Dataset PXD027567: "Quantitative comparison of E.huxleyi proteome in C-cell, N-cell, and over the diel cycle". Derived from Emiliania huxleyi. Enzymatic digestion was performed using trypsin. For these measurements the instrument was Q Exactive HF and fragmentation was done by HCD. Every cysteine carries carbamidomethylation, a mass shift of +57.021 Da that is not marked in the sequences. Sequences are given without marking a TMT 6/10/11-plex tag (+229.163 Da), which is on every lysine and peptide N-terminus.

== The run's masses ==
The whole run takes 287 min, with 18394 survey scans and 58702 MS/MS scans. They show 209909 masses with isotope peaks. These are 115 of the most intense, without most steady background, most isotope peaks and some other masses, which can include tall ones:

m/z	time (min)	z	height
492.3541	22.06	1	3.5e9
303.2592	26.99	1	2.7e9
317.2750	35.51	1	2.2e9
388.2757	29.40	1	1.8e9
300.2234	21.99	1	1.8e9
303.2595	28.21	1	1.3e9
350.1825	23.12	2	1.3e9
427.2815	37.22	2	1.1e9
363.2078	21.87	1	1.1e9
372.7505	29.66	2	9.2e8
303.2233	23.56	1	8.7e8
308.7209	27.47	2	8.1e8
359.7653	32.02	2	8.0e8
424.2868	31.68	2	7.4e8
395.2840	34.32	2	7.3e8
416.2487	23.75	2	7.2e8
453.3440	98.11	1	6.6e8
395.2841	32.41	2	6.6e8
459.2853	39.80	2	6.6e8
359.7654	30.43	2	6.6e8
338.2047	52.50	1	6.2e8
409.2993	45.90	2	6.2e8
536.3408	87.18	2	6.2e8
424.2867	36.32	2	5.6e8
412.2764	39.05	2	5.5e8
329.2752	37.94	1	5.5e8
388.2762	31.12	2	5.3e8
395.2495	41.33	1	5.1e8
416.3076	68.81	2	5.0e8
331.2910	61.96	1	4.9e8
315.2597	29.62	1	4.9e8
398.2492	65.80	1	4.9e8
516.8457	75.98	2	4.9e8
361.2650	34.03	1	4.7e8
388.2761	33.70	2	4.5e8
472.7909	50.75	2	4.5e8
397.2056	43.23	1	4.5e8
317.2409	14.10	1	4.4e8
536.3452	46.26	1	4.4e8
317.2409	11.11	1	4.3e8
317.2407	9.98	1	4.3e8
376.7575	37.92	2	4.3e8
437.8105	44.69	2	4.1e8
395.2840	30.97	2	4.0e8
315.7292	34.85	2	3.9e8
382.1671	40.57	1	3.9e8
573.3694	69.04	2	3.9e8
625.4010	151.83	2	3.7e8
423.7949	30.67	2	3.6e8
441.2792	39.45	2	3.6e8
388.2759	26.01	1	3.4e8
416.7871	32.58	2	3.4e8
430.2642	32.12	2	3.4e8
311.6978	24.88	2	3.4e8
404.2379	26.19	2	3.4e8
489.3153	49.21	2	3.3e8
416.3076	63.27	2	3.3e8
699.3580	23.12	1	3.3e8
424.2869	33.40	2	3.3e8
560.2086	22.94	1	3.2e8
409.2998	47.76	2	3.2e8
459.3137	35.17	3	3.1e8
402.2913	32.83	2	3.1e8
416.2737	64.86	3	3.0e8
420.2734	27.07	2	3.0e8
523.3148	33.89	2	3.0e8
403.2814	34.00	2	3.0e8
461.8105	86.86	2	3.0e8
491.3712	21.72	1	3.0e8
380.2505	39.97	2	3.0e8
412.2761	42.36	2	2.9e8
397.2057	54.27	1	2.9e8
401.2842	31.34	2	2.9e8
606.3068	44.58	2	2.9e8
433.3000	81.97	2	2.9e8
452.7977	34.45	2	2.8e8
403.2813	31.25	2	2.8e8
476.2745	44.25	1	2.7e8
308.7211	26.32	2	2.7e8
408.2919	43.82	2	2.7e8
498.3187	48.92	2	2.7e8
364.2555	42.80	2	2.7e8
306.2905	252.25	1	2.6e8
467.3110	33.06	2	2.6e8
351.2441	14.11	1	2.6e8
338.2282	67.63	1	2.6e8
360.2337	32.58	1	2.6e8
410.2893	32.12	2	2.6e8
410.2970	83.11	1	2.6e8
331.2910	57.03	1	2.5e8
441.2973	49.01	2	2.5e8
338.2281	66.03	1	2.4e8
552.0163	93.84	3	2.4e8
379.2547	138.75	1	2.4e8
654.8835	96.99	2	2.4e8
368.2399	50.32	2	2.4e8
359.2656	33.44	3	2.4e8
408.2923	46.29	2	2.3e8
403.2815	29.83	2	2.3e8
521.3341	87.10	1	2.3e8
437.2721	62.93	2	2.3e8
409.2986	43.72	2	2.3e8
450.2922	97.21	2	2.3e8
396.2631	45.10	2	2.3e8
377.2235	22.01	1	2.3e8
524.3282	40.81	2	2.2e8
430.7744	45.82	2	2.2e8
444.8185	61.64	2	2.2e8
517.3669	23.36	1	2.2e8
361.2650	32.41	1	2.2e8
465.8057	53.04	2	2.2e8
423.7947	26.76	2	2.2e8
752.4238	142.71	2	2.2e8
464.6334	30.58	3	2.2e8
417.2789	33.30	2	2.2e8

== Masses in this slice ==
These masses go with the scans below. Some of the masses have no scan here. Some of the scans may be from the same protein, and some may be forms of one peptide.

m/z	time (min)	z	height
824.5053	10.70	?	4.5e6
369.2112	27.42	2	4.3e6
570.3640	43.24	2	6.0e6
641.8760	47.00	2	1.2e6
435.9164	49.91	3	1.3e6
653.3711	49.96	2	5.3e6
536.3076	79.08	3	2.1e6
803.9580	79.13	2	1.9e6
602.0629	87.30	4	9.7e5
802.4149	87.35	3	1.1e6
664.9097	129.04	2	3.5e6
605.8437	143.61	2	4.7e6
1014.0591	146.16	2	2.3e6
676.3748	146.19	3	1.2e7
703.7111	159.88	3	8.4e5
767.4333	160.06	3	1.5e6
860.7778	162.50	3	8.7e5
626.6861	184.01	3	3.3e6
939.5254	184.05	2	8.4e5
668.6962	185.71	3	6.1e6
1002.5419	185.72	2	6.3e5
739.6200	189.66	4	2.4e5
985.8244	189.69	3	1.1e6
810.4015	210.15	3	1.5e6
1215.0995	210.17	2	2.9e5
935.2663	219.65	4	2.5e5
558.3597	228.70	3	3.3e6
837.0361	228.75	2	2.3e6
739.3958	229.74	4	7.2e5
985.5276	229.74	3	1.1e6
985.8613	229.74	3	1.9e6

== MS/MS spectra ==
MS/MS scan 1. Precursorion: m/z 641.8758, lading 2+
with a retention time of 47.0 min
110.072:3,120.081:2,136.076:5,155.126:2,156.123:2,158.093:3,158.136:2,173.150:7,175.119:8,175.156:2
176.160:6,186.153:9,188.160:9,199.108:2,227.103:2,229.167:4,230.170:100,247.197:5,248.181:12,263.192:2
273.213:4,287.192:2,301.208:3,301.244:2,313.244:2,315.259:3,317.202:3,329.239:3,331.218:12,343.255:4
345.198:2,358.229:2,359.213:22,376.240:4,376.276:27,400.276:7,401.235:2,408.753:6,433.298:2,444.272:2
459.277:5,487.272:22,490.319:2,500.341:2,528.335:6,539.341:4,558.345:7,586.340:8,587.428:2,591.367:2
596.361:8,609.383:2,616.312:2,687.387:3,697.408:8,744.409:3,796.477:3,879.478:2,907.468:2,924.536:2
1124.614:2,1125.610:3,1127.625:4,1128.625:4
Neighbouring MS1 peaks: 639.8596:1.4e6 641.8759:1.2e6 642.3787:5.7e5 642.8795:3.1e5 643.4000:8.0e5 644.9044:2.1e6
Peak annotations:
| m/z | ion |
|---|---|
| 376.276 | y1 +K |
| 539.341 | y2 +Y |
| 596.361 | y3 +G |
| 697.408 | y4 +T |
| 796.477 | y5 +V |
| 924.536 | y6 +Q |
| 359.213 | b1 +E |
| 487.272 | b2 +Q |
| 586.340 | b3 +V |
| 687.387 | b4 +T |
| 744.409 | b5 +G |
| 907.468 | b6 +Y |
| 331.218 | a1 |
| 459.277 | a2 |
| 558.345 | a3 |
| 879.478 | a6 |
| 136.076 | imm(Y) |
| 230.170 | whole tag |
Possible peptides:
1. EQVTGYK (0.99)

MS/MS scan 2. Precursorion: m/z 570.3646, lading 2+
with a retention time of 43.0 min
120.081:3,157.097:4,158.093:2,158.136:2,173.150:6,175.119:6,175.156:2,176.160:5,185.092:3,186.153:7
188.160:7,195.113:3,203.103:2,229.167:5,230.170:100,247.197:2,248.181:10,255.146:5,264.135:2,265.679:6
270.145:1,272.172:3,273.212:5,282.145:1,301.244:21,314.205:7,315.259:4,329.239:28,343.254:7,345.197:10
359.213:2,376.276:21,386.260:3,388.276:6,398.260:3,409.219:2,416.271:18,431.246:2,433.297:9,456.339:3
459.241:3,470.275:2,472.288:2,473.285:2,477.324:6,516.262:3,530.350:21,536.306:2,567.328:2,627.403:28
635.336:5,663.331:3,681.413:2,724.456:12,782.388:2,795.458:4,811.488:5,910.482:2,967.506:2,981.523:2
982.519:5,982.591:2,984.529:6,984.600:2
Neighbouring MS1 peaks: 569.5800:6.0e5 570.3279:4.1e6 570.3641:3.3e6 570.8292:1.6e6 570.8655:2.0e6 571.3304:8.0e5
Peak annotations:
| m/z | ion |
|---|---|
| 376.276 | y1 +K |
| 433.297 | y2 +G |
| 530.350 | y3 +P |
| 627.403 | y4 +P |
| 314.205 | y4^2 |
| 724.456 | y5 +P |
| 811.488 | y6 +S |
| 329.239 | b1 +V |
| 416.271 | b2 +S |
| 398.260 | b2-H2O |
| 301.244 | a1 |
| 388.276 | a2 |
| 264.135 | int SPP-H2O |
| 282.145 | int SPP |
| 230.170 | whole tag |
Possible peptides:
1. VSPPPGK (0.99)

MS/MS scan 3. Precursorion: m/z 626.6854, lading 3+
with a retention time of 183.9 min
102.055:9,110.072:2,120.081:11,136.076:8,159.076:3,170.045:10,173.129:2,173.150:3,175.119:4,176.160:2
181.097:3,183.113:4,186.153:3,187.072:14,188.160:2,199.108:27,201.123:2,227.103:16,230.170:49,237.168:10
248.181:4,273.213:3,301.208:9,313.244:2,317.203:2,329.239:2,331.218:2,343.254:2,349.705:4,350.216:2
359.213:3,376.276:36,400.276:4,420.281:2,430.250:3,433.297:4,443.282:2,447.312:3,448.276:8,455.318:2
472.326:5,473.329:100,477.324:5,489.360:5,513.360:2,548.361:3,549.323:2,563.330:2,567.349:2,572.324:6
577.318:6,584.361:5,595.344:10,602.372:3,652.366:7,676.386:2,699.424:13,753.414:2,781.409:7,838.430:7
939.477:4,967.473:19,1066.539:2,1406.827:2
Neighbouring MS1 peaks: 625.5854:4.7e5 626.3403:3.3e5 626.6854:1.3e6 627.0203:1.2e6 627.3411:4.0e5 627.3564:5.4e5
Peak annotations:
| m/z | ion |
|---|---|
| 376.276 | y1 +K |
| 473.329 | y2 +P |
| 237.168 | y2^2 |
| 602.372 | y3 +E |
| 699.424 | y4 +P |
| 350.216 | y4^2 |
| 549.323 | y8^2 |
| 301.208 | b1 +A |
| 448.276 | b2 +F |
| 595.344 | b3 +F |
| 652.366 | b4 +G |
| 781.409 | b5 +E |
| 838.430 | b6 +G |
| 967.473 | b7 +E |
| 1066.539 | b8 +V |
| 455.318 | y2-H2O |
| 584.361 | y3-H2O |
| 273.213 | a1 |
| 420.281 | a2 |
| 567.349 | a3 |
| 753.414 | a5 |
| 939.477 | a7 |
| 159.076 | int GE-CO |
| 187.072 | int GE |
| 199.108 | int PE-CO |
| 227.103 | int PE |
| 102.055 | imm(E) |
| 120.081 | imm(F) |
| 230.170 | whole tag |
Possible peptides:
1. AFFGEGEVLPEPK (0.99)

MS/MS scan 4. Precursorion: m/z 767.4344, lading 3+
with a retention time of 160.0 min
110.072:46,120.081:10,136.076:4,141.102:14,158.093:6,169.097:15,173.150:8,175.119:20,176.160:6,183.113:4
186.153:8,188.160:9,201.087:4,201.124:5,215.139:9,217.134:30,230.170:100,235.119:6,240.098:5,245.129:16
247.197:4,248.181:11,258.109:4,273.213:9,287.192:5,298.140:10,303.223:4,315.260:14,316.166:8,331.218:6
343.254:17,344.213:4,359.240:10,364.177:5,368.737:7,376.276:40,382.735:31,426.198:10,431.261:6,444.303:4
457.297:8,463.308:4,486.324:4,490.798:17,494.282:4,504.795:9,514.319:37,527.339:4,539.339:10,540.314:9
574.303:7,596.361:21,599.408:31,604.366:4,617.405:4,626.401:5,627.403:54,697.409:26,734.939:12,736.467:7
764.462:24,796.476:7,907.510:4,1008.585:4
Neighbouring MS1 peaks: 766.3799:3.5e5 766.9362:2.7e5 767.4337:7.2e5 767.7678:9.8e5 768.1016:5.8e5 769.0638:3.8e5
Compared with scan 1, this peptide measures about 1017.54 Da heavier. Shared peaks include that scan's y1, y2, y3, y4 and y5.
Peak annotations:
| m/z | ion |
|---|---|
| 376.276 | y1 +K |
| 539.339 | y2 +Y |
| 596.361 | y3 +G |
| 697.409 | y4 +T |
| 796.476 | y5 +V |
| 343.254 | b1 +I |
| 457.297 | b2 +N |
| 514.319 | b3 +G |
| 627.403 | b4 +I |
| 764.462 | b5 +H |
| 382.735 | b5^2 |
| 431.261 | b6^2 +P |
| 1008.585 | b7 +F |
| 504.795 | b7^2 |
| 540.314 | b8^2 +A |
| 907.510 | y6-NH3 |
| 315.260 | a1 |
| 486.324 | a3 |
| 599.408 | a4 |
| 736.467 | a5 |
| 141.102 | int AP-CO |
| 169.097 | int AP |
| 183.113 | int VT-H2O |
| 201.087 | int AE |
| 201.124 | int VT |
| 217.134 | int PF-CO |
| 235.119 | int HP |
| 240.098 | int EQ-H2O |
| 245.129 | int PF |
| 258.109 | int EQ |
| 298.140 | int PAE |
| 316.166 | int PFA |
| 426.198 | int PAEQ |
| 110.072 | imm(H) |
| 120.081 | imm(F) |
| 136.076 | imm(Y) |
| 230.170 | whole tag |
Possible peptides:
1. INGIHPFAPAEQVTGYK (0.99)

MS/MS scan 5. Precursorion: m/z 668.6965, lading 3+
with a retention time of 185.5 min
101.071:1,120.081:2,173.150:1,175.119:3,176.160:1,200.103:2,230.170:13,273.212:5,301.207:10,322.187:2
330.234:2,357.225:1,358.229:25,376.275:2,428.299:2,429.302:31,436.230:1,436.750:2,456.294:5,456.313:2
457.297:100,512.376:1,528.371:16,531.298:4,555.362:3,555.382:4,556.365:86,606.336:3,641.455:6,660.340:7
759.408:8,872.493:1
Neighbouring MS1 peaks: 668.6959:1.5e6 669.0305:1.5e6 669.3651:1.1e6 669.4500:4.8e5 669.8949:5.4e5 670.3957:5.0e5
Peak annotations:
| m/z | ion |
|---|---|
| 175.119 | y1 +R |
| 322.187 | y2 +F |
| 436.230 | y3 +N |
| 606.336 | y5 +GL |
| 531.298 | b3 +SVD |
| 660.340 | b4 +E |
| 759.408 | b5 +V |
| 872.493 | b6 +L |
| 101.071 | imm(Q) |
| 120.081 | imm(F) |
| 230.170 | whole tag |
Possible peptides:
1. SVDEVLAAGAQQGLNFR (0.90)

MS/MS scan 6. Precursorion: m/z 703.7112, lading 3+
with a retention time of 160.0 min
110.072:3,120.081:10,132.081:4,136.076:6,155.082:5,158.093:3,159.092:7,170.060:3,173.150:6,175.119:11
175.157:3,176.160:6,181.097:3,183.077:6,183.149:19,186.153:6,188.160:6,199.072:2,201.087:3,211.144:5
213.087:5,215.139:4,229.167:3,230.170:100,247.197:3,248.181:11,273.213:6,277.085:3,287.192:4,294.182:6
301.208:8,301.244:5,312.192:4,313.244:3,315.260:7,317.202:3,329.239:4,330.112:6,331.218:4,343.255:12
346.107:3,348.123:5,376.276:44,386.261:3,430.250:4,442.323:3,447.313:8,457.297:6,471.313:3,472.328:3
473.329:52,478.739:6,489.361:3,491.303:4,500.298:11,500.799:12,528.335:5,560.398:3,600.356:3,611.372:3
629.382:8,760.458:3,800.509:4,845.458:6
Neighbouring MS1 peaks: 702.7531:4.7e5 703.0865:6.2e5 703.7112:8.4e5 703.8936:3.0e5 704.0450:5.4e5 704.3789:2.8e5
Peak annotations:
| m/z | ion |
|---|---|
| 376.276 | y1 +K |
| 473.329 | y2 +P |
| 760.458 | y4 +TW |
| 343.255 | b1 +L |
| 457.297 | b2 +N |
| 528.335 | b3 +A |
| 629.382 | b4 +T |
| 845.458 | b6 +SE |
| 611.372 | b4-H2O |
| 315.260 | a1 |
| 294.182 | int PIT-H2O |
| 312.192 | int PIT |
| 159.092 | imm(W) |
| 230.170 | whole tag |
Possible peptides:
1. LNATSEM(ox)M(ox)PITWPK (0.99)

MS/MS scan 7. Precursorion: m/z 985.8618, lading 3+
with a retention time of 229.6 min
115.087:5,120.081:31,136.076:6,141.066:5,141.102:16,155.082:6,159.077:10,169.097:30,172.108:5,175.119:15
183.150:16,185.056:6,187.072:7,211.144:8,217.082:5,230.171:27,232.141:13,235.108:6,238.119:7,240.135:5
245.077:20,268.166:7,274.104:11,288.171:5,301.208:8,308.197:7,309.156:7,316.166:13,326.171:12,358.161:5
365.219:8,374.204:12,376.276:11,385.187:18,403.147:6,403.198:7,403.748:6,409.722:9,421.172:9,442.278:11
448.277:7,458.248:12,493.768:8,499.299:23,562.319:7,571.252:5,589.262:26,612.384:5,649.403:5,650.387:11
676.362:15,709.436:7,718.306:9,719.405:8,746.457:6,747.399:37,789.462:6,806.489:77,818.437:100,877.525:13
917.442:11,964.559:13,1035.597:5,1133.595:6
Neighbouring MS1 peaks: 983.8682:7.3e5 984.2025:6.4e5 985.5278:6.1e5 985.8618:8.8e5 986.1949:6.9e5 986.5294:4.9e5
Peak annotations:
| m/z | ion |
|---|---|
| 175.119 | y1 +R |
| 232.141 | y2 +G |
| 442.278 | y4 +PL |
| 499.299 | y5 +G |
| 612.384 | y6 +L |
| 709.436 | y7 +P |
| 806.489 | y8 +P |
| 403.748 | y8^2 |
| 877.525 | y9 +A |
| 964.559 | y10 +S |
| 1035.597 | y11 +A |
| 301.208 | b1 +A |
| 448.277 | b2 +F |
| 562.319 | b3 +N |
| 676.362 | b5 +GG |
| 747.399 | b6 +A |
| 818.437 | b7 +A |
| 1133.595 | b10 +PAF |
| 789.462 | y8-NH3 |
| 719.405 | a6 |
| 141.066 | int SA-H2O |
| 141.102 | int AP-CO |
| 155.082 | int GP |
| 159.077 | int SA |
| 169.097 | int AP |
| 183.150 | int PL-CO |
| 187.072 | int AD |
| 211.144 | int PL |
| 217.082 | int DE-CO |
| 235.108 | int FS |
| 240.135 | int AAP |
| 245.077 | int DE |
| 268.166 | int PLG |
| 274.104 | int SAD |
| 308.197 | int PPL |
| 316.166 | int PAF |
| 358.161 | int DEL |
| 365.219 | int PPLG |
| 403.147 | int SADE |
| 403.198 | int PAFS |
| 421.172 | int FSAD |
| 589.262 | int PAFSAD |
| 120.081 | imm(F) |
| 230.171 | whole tag |
Possible peptides:
1. AFNGGAAPAFSADELLASASAPPLGPLGR picked at isotope +1 (0.99)

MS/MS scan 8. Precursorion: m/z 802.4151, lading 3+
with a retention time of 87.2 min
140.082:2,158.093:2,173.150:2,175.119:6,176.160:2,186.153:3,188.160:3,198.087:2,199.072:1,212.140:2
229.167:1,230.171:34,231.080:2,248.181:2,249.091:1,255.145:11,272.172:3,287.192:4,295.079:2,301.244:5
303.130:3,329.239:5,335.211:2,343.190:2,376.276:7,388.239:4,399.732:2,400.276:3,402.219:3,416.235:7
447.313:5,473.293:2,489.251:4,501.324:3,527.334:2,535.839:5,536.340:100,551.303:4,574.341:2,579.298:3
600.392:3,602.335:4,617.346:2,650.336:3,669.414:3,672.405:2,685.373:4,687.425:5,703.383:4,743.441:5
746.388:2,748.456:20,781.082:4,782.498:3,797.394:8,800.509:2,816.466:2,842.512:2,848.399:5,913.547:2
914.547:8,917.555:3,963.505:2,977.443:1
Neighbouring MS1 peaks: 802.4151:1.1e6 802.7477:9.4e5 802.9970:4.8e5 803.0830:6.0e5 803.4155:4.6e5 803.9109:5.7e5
Peak annotations:
| m/z | ion |
|---|---|
| 376.276 | y1 +K |
| 447.313 | y2 +A |
| 748.456 | y5 +PGF |
| 287.192 | b1 +G |
| 416.235 | b2 +E |
| 579.298 | b3 +Y |
| 650.336 | b4 +A |
| 848.399 | b6-CH4SO |
| 977.443 | b7-CH4SO |
| 388.239 | a2 |
| 551.303 | a3 |
| 781.082 | p-CH4SO^3 |
| 230.171 | whole tag |
Possible peptides:
1. GEYAM(ox)DESGKDPGFAK (0.90)

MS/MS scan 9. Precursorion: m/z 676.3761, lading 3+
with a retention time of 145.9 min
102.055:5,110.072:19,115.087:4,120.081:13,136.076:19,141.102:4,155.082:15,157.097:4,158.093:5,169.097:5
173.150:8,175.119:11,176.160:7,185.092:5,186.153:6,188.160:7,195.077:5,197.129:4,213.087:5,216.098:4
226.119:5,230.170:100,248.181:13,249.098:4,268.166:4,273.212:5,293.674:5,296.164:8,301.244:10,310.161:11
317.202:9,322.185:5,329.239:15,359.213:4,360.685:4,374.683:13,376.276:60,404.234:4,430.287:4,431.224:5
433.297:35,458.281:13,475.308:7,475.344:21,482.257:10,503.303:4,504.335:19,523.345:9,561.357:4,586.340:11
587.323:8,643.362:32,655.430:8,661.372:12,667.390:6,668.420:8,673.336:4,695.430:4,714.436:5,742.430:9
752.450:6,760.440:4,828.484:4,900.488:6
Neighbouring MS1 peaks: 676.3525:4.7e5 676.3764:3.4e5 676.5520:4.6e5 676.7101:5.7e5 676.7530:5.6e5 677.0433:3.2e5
Peak annotations:
| m/z | ion |
|---|---|
| 376.276 | y1 +K |
| 475.344 | y2 +V |
| 695.430 | y4 +GY |
| 752.450 | y5 +G |
| 317.202 | b1 +S |
| 404.234 | b2 +S |
| 503.303 | b3 +V |
| 661.372 | b5 +TG |
| 760.440 | b6 +V |
| 586.340 | b4-H2O |
| 643.362 | b5-H2O |
| 742.430 | b6-H2O |
| 475.308 | a3 |
| 102.055 | imm(E) |
| 136.076 | imm(Y) |
| 230.170 | whole tag |
Possible peptides:
1. SSVTGVETDGLGGYVK (0.99)

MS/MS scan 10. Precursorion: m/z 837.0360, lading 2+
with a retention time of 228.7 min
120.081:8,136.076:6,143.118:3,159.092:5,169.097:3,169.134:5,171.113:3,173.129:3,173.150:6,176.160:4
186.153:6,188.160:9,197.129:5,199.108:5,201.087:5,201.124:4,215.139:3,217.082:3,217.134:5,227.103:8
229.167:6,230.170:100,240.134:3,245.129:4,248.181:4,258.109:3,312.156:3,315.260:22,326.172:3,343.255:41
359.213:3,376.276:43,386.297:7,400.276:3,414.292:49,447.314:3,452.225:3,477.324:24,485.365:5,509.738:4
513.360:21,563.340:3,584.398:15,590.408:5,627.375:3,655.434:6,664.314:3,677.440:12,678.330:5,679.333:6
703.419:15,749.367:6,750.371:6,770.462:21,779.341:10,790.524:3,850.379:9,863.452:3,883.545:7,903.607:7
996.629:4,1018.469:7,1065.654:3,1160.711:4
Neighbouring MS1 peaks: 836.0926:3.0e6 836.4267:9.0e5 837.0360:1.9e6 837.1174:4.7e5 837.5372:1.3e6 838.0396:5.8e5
Peak annotations:
| m/z | ion |
|---|---|
| 376.276 | y1 +K |
| 477.324 | y2 +T |
| 590.408 | y3 +L |
| 677.440 | y4 +S |
| 790.524 | y5 +L |
| 903.607 | y6 +L |
| 1160.711 | y9 +AAD |
| 343.255 | b1 +L |
| 414.292 | b2 +A |
| 513.360 | b3 +V |
| 584.398 | b4 +A |
| 655.434 | b5 +A |
| 770.462 | b6 +D |
| 883.545 | b7 +L |
| 996.629 | b8 +L |
| 1065.654 | b9-H2O |
| 315.260 | a1 |
| 386.297 | a2 |
| 485.365 | a3 |
| 143.118 | int AV-CO |
| 171.113 | int AV |
| 173.129 | int LS-CO |
| 197.129 | int LT-H2O |
| 201.124 | int LS |
| 215.139 | int LT |
| 258.109 | int AAD |
| 230.170 | whole tag |
Possible peptides:
1. LAVAADLLSLTK (0.99)

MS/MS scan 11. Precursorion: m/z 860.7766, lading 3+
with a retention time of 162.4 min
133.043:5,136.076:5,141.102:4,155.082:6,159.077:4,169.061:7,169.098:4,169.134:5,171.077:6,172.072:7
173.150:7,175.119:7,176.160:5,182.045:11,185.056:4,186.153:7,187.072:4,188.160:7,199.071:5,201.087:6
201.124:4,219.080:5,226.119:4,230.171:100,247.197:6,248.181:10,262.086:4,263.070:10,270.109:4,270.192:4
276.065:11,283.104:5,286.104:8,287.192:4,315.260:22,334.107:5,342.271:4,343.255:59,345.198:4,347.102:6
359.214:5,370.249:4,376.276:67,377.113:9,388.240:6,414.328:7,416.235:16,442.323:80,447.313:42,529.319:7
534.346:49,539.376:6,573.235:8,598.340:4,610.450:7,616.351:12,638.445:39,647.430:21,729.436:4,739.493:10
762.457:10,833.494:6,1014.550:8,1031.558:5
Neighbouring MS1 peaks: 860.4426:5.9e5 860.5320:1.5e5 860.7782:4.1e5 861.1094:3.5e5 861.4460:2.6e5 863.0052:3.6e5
Peak annotations:
| m/z | ion |
|---|---|
| 376.276 | y1 +K |
| 447.313 | y2 +A |
| 534.346 | y3 +S |
| 647.430 | y4 +L |
| 762.457 | y5 +D |
| 833.494 | y6 +A |
| 343.255 | b1 +I |
| 442.323 | b2 +V |
| 539.376 | b3 +P |
| 638.445 | b4 +V |
| 739.493 | b5 +T |
| 1014.550 | b7 +CD |
| 1031.558 | y8-CH4SO |
| 315.260 | a1 |
| 414.328 | a2 |
| 610.450 | a4 |
| 159.077 | int SA |
| 172.072 | int GN |
| 187.072 | int DA |
| 201.087 | int AE |
| 201.124 | int VT |
| 219.080 | int M(ox)A |
| 262.086 | int TC |
| 263.070 | int DM(ox) |
| 276.065 | int CD |
| 334.107 | int DM(ox)A |
| 347.102 | int CDA |
| 377.113 | int TCD |
| 573.235 | int PVTCD |
| 133.043 | imm(C(cam)) |
| 230.171 | whole tag |
Possible peptides:
1. IVPVTCDAEGNVDM(ox)ADLSAK picked at isotope +1 (0.98)

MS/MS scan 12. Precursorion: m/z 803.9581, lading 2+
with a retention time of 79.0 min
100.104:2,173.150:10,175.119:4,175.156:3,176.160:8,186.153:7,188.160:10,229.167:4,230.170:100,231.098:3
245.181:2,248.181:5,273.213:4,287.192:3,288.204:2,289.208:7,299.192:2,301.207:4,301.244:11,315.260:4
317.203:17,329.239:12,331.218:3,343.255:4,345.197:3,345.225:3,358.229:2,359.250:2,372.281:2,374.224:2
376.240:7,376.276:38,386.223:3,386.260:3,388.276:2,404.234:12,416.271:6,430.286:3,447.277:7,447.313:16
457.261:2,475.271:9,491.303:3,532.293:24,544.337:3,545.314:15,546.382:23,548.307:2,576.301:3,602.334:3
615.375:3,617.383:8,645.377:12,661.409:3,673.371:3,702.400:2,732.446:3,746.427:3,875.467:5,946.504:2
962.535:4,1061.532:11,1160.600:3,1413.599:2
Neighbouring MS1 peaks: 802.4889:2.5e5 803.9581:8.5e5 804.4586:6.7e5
Peak annotations:
| m/z | ion |
|---|---|
| 376.276 | y1 +K |
| 447.313 | y2 +A |
| 546.382 | y3 +V |
| 661.409 | y4 +D |
| 732.446 | y5 +A |
| 962.535 | y7 +TE |
| 317.203 | b1 +S |
| 404.234 | b2 +S |
| 475.271 | b3 +A |
| 532.293 | b4 +G |
| 645.377 | b5 +I |
| 746.427 | b6 +T |
| 875.467 | b7 +E |
| 946.504 | b8 +A |
| 1061.532 | b9 +D |
| 1160.600 | b10 +V |
| 359.250 | y1-NH3 |
| 430.286 | y2-NH3 |
| 386.223 | b2-H2O |
| 457.261 | b3-H2O |
| 289.208 | a1 |
| 376.240 | a2 |
| 447.277 | a3 |
| 617.383 | a5 |
| 231.098 | int TE |
| 230.170 | whole tag |
Possible peptides:
1. SSAGITEADVAK (0.99)

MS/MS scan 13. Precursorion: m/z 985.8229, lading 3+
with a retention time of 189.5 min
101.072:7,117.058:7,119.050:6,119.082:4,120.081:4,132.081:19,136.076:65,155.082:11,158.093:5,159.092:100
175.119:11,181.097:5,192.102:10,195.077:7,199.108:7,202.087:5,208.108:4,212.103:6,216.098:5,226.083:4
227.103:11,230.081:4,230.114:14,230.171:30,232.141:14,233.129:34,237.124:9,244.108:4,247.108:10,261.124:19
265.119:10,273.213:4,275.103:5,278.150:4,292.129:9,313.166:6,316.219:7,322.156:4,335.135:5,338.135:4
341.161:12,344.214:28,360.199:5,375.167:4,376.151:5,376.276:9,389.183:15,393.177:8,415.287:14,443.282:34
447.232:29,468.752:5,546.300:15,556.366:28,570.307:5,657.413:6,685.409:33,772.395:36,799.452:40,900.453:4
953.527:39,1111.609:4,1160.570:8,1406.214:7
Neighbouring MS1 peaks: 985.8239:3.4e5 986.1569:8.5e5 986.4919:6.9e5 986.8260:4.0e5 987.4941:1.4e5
Peak annotations:
| m/z | ion |
|---|---|
| 175.119 | y1 +R |
| 232.141 | y2 +G |
| 360.199 | y3 +Q |
| 447.232 | y4 +S |
| 546.300 | y5 +V |
| 772.395 | y7 +PE |
| 900.453 | y8 +Q |
| 1160.570 | y10 +PY |
| 344.214 | b1 +N |
| 443.282 | b2 +V |
| 556.366 | b3 +L |
| 685.409 | b4 +E |
| 799.452 | b5 +N |
| 953.527 | b7 +PG |
| 158.093 | y1-NH3 |
| 316.219 | a1 |
| 415.287 | a2 |
| 657.413 | a4 |
| 155.082 | int PG |
| 181.097 | int TP-H2O |
| 199.108 | int TP |
| 212.103 | int NP |
| 216.098 | int SQ |
| 227.103 | int PE |
| 230.114 | int TQ |
| 233.129 | int PY-CO |
| 237.124 | int YT-CO |
| 244.108 | int GW |
| 247.108 | int YT-H2O |
| 261.124 | int PY |
| 265.119 | int YT |
| 292.129 | int QY |
| 341.161 | int PGW |
| 375.167 | int YTQ-H2O |
| 389.183 | int PYQ |
| 393.177 | int YTQ |
| 101.072 | imm(Q) |
| 136.076 | imm(Y) |
| 159.092 | imm(W) |
| 230.171 | whole tag |
Possible peptides:
1. NVLENPGWYTQYTPYQPEVSQGR (0.99)

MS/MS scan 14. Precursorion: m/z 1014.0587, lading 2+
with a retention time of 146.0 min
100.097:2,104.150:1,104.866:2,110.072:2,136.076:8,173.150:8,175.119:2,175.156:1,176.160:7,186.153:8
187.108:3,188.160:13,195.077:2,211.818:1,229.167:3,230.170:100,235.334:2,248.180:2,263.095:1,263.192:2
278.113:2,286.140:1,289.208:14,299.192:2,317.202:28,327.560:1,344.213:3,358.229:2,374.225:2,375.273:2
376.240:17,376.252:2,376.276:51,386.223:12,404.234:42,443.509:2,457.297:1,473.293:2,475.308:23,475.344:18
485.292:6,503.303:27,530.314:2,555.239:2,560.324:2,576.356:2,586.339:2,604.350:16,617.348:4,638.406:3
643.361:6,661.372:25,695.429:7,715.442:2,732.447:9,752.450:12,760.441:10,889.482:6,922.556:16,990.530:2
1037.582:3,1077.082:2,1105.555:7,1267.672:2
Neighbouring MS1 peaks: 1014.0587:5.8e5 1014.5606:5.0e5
Same neutral mass as scan 9, at another charge and at about the same time. Shared peaks include scan 9's b2, b3, b5, b6, y1, y2, y4 and y5.
Peak annotations:
| m/z | ion |
|---|---|
| 376.276 | y1 +K |
| 475.344 | y2 +V |
| 638.406 | y3 +Y |
| 695.429 | y4 +G |
| 752.450 | y5 +G |
| 922.556 | y7 +GL |
| 1037.582 | y8 +D |
| 1267.672 | y10 +ET |
| 317.202 | b1 +S |
| 404.234 | b2 +S |
| 503.303 | b3 +V |
| 604.350 | b4 +T |
| 661.372 | b5 +G |
| 760.441 | b6 +V |
| 889.482 | b7 +E |
| 990.530 | b8 +T |
| 1105.555 | b9 +D |
| 386.223 | b2-H2O |
| 485.292 | b3-H2O |
| 586.339 | b4-H2O |
| 643.361 | b5-H2O |
| 289.208 | a1 |
| 376.240 | a2 |
| 475.308 | a3 |
| 576.356 | a4 |
| 732.447 | a6 |
| 187.108 | int SV |
| 278.113 | int GGY |
| 286.140 | int GVE |
| 136.076 | imm(Y) |
| 230.170 | whole tag |
Possible peptides:
1. SSVTGVETDGLGGYVK (0.99)

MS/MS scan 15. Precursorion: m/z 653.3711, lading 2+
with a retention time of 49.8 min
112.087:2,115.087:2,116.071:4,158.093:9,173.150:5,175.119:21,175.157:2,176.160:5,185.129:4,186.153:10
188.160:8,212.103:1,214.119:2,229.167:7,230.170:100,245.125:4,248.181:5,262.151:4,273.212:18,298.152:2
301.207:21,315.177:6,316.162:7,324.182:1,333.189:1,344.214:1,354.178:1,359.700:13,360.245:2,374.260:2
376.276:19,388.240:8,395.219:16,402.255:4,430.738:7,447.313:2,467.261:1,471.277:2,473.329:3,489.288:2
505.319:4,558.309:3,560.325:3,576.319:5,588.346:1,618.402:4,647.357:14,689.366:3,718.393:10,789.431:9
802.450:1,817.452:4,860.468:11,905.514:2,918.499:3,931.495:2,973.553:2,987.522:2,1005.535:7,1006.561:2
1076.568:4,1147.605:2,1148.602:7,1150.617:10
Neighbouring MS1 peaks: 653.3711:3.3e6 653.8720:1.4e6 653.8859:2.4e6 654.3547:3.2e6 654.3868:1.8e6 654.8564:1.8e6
Peak annotations:
| m/z | ion |
|---|---|
| 175.119 | y1 +R |
| 262.151 | y2 +S |
| 333.189 | y3 +A |
| 588.346 | y6 +AAL |
| 817.452 | y9 +SAA |
| 918.499 | y10 +T |
| 1005.535 | y11 +S |
| 301.207 | b1 +A |
| 388.240 | b2 +S |
| 489.288 | b3 +T |
| 576.319 | b4 +S |
| 647.357 | b5 +A |
| 718.393 | b6 +A |
| 789.431 | b7 +A |
| 860.468 | b8 +A |
| 973.553 | b9 +L |
| 158.093 | y1-NH3 |
| 245.125 | y2-NH3 |
| 315.177 | y3-H2O |
| 316.162 | y3-NH3 |
| 987.522 | y11-H2O |
| 471.277 | b3-H2O |
| 558.309 | b4-H2O |
| 273.212 | a1 |
| 360.245 | a2 |
| 214.119 | int AAA |
| 112.087 | imm(R-NH3) |
| 230.170 | whole tag |
Possible peptides:
1. ASTSAAAALASR (0.99)

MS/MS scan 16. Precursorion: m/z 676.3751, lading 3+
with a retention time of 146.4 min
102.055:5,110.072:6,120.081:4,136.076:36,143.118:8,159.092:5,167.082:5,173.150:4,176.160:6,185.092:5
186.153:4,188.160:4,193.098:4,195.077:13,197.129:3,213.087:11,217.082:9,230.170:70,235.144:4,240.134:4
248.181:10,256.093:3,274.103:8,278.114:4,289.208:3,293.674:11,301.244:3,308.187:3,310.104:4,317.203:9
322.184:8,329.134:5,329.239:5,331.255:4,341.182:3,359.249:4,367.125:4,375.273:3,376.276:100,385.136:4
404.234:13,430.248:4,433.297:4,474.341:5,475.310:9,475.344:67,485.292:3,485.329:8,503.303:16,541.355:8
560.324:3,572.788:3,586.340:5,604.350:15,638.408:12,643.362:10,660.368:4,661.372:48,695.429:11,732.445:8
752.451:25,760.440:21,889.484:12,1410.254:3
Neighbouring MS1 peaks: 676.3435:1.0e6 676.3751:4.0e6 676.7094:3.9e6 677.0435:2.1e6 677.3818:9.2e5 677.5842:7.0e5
Same neutral mass as scan 14, at another charge and at about the same time. The peaks in common include scan 14's b5, b6, b7, y1, y2, y3, y4 and y5.
Peak annotations:
| m/z | ion |
|---|---|
| 376.276 | y1 +K |
| 475.344 | y2 +V |
| 638.408 | y3 +Y |
| 695.429 | y4 +G |
| 752.451 | y5 +G |
| 317.203 | b1 +S |
| 404.234 | b2 +S |
| 503.303 | b3 +V |
| 604.350 | b4 +T |
| 661.372 | b5 +G |
| 760.440 | b6 +V |
| 889.484 | b7 +E |
| 359.249 | y1-NH3 |
| 485.292 | b3-H2O |
| 586.340 | b4-H2O |
| 643.362 | b5-H2O |
| 289.208 | a1 |
| 475.310 | a3 |
| 732.445 | a6 |
| 217.082 | int TD |
| 256.093 | int TDG-H2O |
| 274.103 | int TDG |
| 278.114 | int GGY |
| 102.055 | imm(E) |
| 136.076 | imm(Y) |
| 230.170 | whole tag |
Possible peptides:
1. SSVTGVETDGLGGYVK (0.99)

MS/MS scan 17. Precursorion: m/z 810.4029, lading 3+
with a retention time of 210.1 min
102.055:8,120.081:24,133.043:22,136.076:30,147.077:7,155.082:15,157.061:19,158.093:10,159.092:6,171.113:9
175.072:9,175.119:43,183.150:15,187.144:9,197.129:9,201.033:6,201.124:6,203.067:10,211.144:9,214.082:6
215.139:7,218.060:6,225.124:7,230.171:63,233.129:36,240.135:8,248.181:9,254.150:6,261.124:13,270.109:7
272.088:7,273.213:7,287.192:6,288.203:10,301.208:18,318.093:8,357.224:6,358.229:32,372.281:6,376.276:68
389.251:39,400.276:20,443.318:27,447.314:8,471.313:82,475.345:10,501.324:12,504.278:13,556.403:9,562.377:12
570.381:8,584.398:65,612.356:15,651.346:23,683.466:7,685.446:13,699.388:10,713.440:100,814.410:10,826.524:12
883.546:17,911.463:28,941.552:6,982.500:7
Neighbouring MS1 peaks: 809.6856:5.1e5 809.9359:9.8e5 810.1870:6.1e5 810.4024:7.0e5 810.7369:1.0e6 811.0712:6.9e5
Peak annotations:
| m/z | ion |
|---|---|
| 175.119 | y1 +R |
| 288.203 | y2 +I |
| 389.251 | y3 +T |
| 504.278 | y4 +D |
| 651.346 | y5 +F |
| 814.410 | y6 +Y |
| 911.463 | y7 +P |
| 982.500 | y8 +A |
| 301.208 | b1 +A |
| 358.229 | b2 +G |
| 471.313 | b3 +L |
| 584.398 | b4 +L |
| 713.440 | b5 +E |
| 826.524 | b6 +L |
| 883.546 | b7 +G |
| 158.093 | y1-NH3 |
| 273.213 | a1 |
| 443.318 | a3 |
| 556.403 | a4 |
| 685.446 | a5 |
| 147.077 | int SS-CO |
| 157.061 | int SS-H2O |
| 171.113 | int GL |
| 175.072 | int SS |
| 187.144 | int TI-CO |
| 197.129 | int TI-H2O |
| 203.067 | int SD |
| 215.139 | int TI |
| 218.060 | int GC |
| 233.129 | int PY-CO |
| 261.124 | int PY |
| 318.093 | int SDD |
| 102.055 | imm(E) |
| 120.081 | imm(F) |
| 133.043 | imm(C(cam)) |
| 136.076 | imm(Y) |
| 230.171 | whole tag |
Possible peptides:
1. AGLLELGCSSDDAPYFDTIR (0.99)

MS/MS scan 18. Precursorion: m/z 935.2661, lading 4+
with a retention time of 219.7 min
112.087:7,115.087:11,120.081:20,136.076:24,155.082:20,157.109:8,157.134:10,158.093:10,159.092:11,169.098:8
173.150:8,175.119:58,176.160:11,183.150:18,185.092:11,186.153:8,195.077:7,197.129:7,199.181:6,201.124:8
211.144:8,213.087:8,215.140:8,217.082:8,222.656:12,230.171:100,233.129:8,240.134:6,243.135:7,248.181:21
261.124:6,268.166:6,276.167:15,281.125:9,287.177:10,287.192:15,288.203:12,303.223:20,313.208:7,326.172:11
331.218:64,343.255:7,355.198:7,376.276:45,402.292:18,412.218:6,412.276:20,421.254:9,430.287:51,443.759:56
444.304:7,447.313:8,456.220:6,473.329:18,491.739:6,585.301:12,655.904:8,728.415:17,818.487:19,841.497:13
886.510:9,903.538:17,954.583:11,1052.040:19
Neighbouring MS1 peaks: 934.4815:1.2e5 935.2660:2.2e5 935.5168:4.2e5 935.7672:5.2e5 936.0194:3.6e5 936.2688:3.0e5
Peak annotations:
| m/z | ion |
|---|---|
| 175.119 | y1 +R |
| 444.304 | y3 +LR |
| 222.656 | y3^2 |
| 287.177 | y4^2 +E |
| 886.510 | y7 +ALE |
| 443.759 | y7^2 |
| 1052.040 | y19^2 |
| 331.218 | b1 +T |
| 430.287 | b2 +V |
| 728.415 | b5 +PSN |
| 841.497 | b6 +I |
| 954.583 | b7 +L |
| 655.904 | b10^2 +LSR |
| 818.487 | b13^2 +PLD |
| 903.538 | b15^2 +LG |
| 157.109 | y1-H2O |
| 158.093 | y1-NH3 |
| 313.208 | y2-H2O |
| 412.276 | b2-H2O |
| 303.223 | a1 |
| 402.292 | a2 |
| 155.082 | int GP |
| 183.150 | int PL-CO |
| 185.092 | int PS |
| 197.129 | int VP |
| 201.124 | int LS |
| 211.144 | int PL |
| 215.140 | int LE-CO |
| 217.082 | int SE |
| 233.129 | int PY-CO |
| 243.135 | int LE |
| 261.124 | int PY |
| 268.166 | int LGP |
| 326.172 | int PLD |
| 355.198 | int SPGL |
| 412.218 | int PSNI |
| 112.087 | imm(R-NH3) |
| 136.076 | imm(Y) |
| 230.171 | whole tag |
Possible peptides:
1. TVPSNILLSRPLDLGPYSPGLSETDALEELRR (0.85)

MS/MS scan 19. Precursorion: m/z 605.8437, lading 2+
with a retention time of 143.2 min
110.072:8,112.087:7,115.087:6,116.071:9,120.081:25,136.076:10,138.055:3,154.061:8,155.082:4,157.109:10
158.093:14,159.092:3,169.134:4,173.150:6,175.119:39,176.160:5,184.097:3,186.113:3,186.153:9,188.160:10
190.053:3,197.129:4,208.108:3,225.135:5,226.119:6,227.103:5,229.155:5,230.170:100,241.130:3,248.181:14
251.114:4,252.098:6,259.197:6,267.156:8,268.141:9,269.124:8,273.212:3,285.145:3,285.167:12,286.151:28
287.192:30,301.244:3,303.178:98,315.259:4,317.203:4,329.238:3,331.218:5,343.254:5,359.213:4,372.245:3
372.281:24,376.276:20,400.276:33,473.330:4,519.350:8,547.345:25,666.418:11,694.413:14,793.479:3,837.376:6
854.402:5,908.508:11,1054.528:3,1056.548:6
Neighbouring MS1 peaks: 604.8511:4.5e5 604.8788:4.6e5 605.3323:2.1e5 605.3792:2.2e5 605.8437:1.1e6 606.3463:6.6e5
Peak annotations:
| m/z | ion |
|---|---|
| 175.119 | y1 +R |
| 303.178 | y2 +Q |
| 287.192 | b1 +G |
| 400.276 | b2 +I |
| 547.345 | b3 +F |
| 694.413 | b4 +F |
| 793.479 | b5 +V |
| 908.508 | b6 +D |
| 157.109 | y1-H2O |
| 158.093 | y1-NH3 |
| 285.167 | y2-H2O |
| 286.151 | y2-NH3 |
| 259.197 | a1 |
| 372.281 | a2 |
| 519.350 | a3 |
| 666.418 | a4 |
| 112.087 | imm(R-NH3) |
| 120.081 | imm(F) |
| 230.170 | whole tag |
Possible peptides:
1. GIFFVDQR (0.95)

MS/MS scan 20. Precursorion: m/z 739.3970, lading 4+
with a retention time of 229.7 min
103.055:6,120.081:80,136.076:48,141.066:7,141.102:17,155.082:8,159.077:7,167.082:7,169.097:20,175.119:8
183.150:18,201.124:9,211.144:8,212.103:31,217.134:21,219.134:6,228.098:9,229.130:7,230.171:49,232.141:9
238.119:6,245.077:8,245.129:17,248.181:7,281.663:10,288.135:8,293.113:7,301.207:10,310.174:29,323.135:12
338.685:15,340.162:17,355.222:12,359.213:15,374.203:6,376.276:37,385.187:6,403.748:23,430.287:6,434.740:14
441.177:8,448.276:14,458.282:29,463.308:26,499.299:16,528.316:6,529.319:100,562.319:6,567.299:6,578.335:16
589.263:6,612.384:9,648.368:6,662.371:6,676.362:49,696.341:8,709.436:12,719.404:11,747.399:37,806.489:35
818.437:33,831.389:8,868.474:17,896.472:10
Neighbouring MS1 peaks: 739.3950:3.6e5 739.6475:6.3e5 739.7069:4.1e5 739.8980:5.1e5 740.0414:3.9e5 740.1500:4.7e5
Peak annotations:
| m/z | ion |
|---|---|
| 175.119 | y1 +R |
| 232.141 | y2 +G |
| 499.299 | y5 +GPL |
| 612.384 | y6 +L |
| 709.436 | y7 +P |
| 355.222 | y7^2 |
| 806.489 | y8 +P |
| 403.748 | y8^2 |
| 301.207 | b1 +A |
| 448.276 | b2 +F |
| 562.319 | b3 +N |
| 676.362 | b5 +GG |
| 747.399 | b6 +A |
| 818.437 | b7 +A |
| 648.368 | a5 |
| 719.404 | a6 |
| 589.263 | int PAFSAD |
| 120.081 | imm(F) |
| 230.171 | whole tag |
Possible peptides:
1. AFNGGAAPAFSADELLASASAPPLGPLGR (0.90)

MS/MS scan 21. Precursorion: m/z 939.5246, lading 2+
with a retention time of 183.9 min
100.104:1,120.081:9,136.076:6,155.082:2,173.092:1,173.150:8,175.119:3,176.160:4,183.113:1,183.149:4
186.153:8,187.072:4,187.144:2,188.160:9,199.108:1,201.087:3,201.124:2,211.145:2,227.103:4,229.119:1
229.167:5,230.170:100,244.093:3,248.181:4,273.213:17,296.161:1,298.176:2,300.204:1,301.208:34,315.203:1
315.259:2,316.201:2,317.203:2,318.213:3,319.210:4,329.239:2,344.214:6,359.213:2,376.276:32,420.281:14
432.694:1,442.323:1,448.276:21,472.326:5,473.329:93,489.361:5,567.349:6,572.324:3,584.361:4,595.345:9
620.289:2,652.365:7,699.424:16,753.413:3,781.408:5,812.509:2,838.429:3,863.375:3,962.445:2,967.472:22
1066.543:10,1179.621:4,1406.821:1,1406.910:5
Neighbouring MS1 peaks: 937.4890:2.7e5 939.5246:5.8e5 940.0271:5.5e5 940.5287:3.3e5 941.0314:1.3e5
The same neutral mass as scan 3, at another charge and at about the same time. Recurring here: that scan's b4, b5, b6, b7, b8, y1, y2 and y4.
Peak annotations:
| m/z | ion |
|---|---|
| 376.276 | y1 +K |
| 473.329 | y2 +P |
| 699.424 | y4 +PE |
| 812.509 | y5 +L |
| 301.208 | b1 +A |
| 448.276 | b2 +F |
| 595.345 | b3 +F |
| 652.365 | b4 +G |
| 781.408 | b5 +E |
| 838.429 | b6 +G |
| 967.472 | b7 +E |
| 1066.543 | b8 +V |
| 1179.621 | b9 +L |
| 584.361 | y3-H2O |
| 273.213 | a1 |
| 420.281 | a2 |
| 567.349 | a3 |
| 753.413 | a5 |
| 183.149 | int LP-CO |
| 187.072 | int GE |
| 199.108 | int PE-CO |
| 201.124 | int EV-CO |
| 211.145 | int LP |
| 227.103 | int PE |
| 229.119 | int EV |
| 244.093 | int GEG |
| 120.081 | imm(F) |
| 230.170 | whole tag |
Possible peptides:
1. AFFGEGEVLPEPK (0.99)

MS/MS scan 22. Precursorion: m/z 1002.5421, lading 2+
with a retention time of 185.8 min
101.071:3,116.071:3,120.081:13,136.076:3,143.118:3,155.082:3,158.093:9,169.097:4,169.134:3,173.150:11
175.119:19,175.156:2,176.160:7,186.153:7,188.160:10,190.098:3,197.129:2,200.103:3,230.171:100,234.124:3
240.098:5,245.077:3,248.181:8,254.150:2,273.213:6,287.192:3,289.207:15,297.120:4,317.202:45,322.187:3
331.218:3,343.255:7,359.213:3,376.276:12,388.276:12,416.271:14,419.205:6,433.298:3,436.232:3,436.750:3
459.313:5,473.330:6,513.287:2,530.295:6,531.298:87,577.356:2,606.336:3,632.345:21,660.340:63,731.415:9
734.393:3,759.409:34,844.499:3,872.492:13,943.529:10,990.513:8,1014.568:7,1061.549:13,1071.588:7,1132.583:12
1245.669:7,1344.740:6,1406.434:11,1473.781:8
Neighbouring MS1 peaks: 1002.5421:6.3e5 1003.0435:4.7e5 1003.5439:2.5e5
The same neutral mass as scan 5, in a different charge state and at about the same time. The peaks in common include that scan's b3, b4, b5, b6, y1, y2, y3 and y5.
Peak annotations:
| m/z | ion |
|---|---|
| 175.119 | y1 +R |
| 322.187 | y2 +F |
| 436.232 | y3 +N |
| 606.336 | y5 +GL |
| 734.393 | y6 +Q |
| 990.513 | y9 +GAQ |
| 1061.549 | y10 +A |
| 1132.583 | y11 +A |
| 1245.669 | y12 +L |
| 1344.740 | y13 +V |
| 1473.781 | y14 +E |
| 317.202 | b1 +S |
| 416.271 | b2 +V |
| 531.298 | b3 +D |
| 660.340 | b4 +E |
| 759.409 | b5 +V |
| 872.492 | b6 +L |
| 943.529 | b7 +A |
| 1014.568 | b8 +A |
| 1071.588 | b9 +G |
| 158.093 | y1-NH3 |
| 419.205 | y3-NH3 |
| 513.287 | b3-H2O |
| 289.207 | a1 |
| 388.276 | a2 |
| 632.345 | a4 |
| 731.415 | a5 |
| 844.499 | a6 |
| 200.103 | int AQ |
| 245.077 | int DE |
| 101.071 | imm(Q) |
| 120.081 | imm(F) |
| 230.171 | whole tag |
Possible peptides:
1. SVDEVLAAGAQQGLNFR (0.99)

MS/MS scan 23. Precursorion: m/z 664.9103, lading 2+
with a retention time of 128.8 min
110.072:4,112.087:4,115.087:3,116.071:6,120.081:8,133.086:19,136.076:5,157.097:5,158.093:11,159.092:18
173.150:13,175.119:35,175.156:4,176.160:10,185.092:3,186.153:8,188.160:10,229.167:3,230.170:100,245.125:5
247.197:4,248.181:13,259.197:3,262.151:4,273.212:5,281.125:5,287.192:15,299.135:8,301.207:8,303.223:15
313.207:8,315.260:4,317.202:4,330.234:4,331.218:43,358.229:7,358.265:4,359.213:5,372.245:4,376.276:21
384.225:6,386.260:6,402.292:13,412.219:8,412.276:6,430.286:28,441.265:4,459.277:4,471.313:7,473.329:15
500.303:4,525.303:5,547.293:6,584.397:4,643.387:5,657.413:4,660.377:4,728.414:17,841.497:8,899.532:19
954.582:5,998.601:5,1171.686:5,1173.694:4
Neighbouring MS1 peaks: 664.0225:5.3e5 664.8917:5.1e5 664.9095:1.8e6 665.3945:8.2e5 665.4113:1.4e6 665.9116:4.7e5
Compared with scan 18, the neutral mass is about 2409.23 Da lighter. Shared peaks include scan 18's b1, b2, b5, b6, b7 and y1.
Peak annotations:
| m/z | ion |
|---|---|
| 175.119 | y1 +R |
| 262.151 | y2 +S |
| 301.207 | y5^2 +ILL |
| 358.229 | y6^2 +N |
| 899.532 | y8 +PS |
| 998.601 | y9 +V |
| 331.218 | b1 +T |
| 430.286 | b2 +V |
| 728.414 | b5 +PSN |
| 841.497 | b6 +I |
| 954.582 | b7 +L |
| 158.093 | y1-NH3 |
| 245.125 | y2-NH3 |
| 441.265 | y8-H2O^2 |
| 412.276 | b2-H2O |
| 303.223 | a1 |
| 402.292 | a2 |
| 281.125 | int PSN-H2O |
| 299.135 | int PSN |
| 412.219 | int PSNI |
| 525.303 | int PSNIL |
| 112.087 | imm(R-NH3) |
| 230.170 | whole tag |
Possible peptides:
1. TVPSNILLSR (0.99)

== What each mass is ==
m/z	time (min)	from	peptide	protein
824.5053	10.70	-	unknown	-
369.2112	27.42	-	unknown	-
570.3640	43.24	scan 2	VSPPPGK	Glycine cleavage system P protein (A0A7S3W3A5)
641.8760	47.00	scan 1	EQVTGYK	Glycine cleavage system P protein (A0A7S3W3A5)
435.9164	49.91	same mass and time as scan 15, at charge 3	ASTSAAAALASR	Glycine cleavage system P protein (A0A7S3W3A5)
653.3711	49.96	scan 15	ASTSAAAALASR	Glycine cleavage system P protein (A0A7S3W3A5)
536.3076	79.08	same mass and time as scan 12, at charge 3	SSAGITEADVAK	Glycine cleavage system P protein (A0A7S3W3A5)
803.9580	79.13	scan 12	SSAGITEADVAK	Glycine cleavage system P protein (A0A7S3W3A5)
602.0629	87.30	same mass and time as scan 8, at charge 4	GEYAM(ox)DESGKDPGFAK	hydroxymethylbilane synthase (R1D641)
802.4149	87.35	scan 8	GEYAM(ox)DESGKDPGFAK	hydroxymethylbilane synthase (R1D641)
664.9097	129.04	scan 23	TVPSNILLSR	Glycine cleavage system P protein (A0A7S3W3A5)
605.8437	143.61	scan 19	GIFFVDQR	Glycine cleavage system P protein (A0A7S3W3A5)
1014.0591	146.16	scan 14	SSVTGVETDGLGGYVK	hydroxymethylbilane synthase (R1D641)
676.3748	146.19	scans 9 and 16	SSVTGVETDGLGGYVK	hydroxymethylbilane synthase (R1D641)
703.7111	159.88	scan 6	LNATSEM(ox)M(ox)PITWPK	Glycine cleavage system P protein (A0A7S3W3A5)
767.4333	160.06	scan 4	INGIHPFAPAEQVTGYK	Glycine cleavage system P protein (A0A7S3W3A5)
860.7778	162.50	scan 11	IVPVTCDAEGNVDM(ox)ADLSAK picked at isotope +1	Glycine cleavage system P protein (A0A7S3W3A5)
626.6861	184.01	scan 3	AFFGEGEVLPEPK	hydroxymethylbilane synthase (R1D641)
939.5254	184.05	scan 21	AFFGEGEVLPEPK	hydroxymethylbilane synthase (R1D641)
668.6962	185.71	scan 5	SVDEVLAAGAQQGLNFR	Glycine cleavage system P protein (A0A7S3W3A5)
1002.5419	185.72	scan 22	SVDEVLAAGAQQGLNFR	Glycine cleavage system P protein (A0A7S3W3A5)
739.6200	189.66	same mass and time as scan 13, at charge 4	NVLENPGWYTQYTPYQPEVSQGR	Glycine cleavage system P protein (A0A7S3W3A5)
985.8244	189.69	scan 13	NVLENPGWYTQYTPYQPEVSQGR	Glycine cleavage system P protein (A0A7S3W3A5)
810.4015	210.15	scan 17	AGLLELGCSSDDAPYFDTIR	Glycine cleavage system P protein (A0A7S3W3A5)
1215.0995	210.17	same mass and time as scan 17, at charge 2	AGLLELGCSSDDAPYFDTIR	Glycine cleavage system P protein (A0A7S3W3A5)
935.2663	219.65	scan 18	TVPSNILLSRPLDLGPYSPGLSETDALEELRR	Glycine cleavage system P protein (A0A7S3W3A5)
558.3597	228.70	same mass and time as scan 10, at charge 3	LAVAADLLSLTK	Glycine cleavage system P protein (A0A7S3W3A5)
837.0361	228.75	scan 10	LAVAADLLSLTK	Glycine cleavage system P protein (A0A7S3W3A5)
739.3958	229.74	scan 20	AFNGGAAPAFSADELLASASAPPLGPLGR	Glycine cleavage system P protein (A0A7S3W3A5)
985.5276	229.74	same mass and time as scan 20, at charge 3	AFNGGAAPAFSADELLASASAPPLGPLGR	Glycine cleavage system P protein (A0A7S3W3A5)
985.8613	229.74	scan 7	AFNGGAAPAFSADELLASASAPPLGPLGR picked at isotope +1	Glycine cleavage system P protein (A0A7S3W3A5)

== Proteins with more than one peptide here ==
- Scans 1, 2, 4, 5, 6, 7, 10, 11, 12, 13, 15, 17, 18, 19, 20, 22 and 23: 15 peptides of Glycine cleavage system P protein (EHUX00137_LOCUS7302, A0A7S3W3A5). These scans cover residues 36-47, 81-112, 140-162, 208-215, 280-291, 410-453, 479-507, 554-584, 657-676 and 861-872 of its 1007 residues.
- Scans 3, 8, 9, 14, 16 and 21: 3 peptides of hydroxymethylbilane synthase (EMIHUDRAFT_423968, R1D641). These scans cover residues 342-386 of its 388 residues.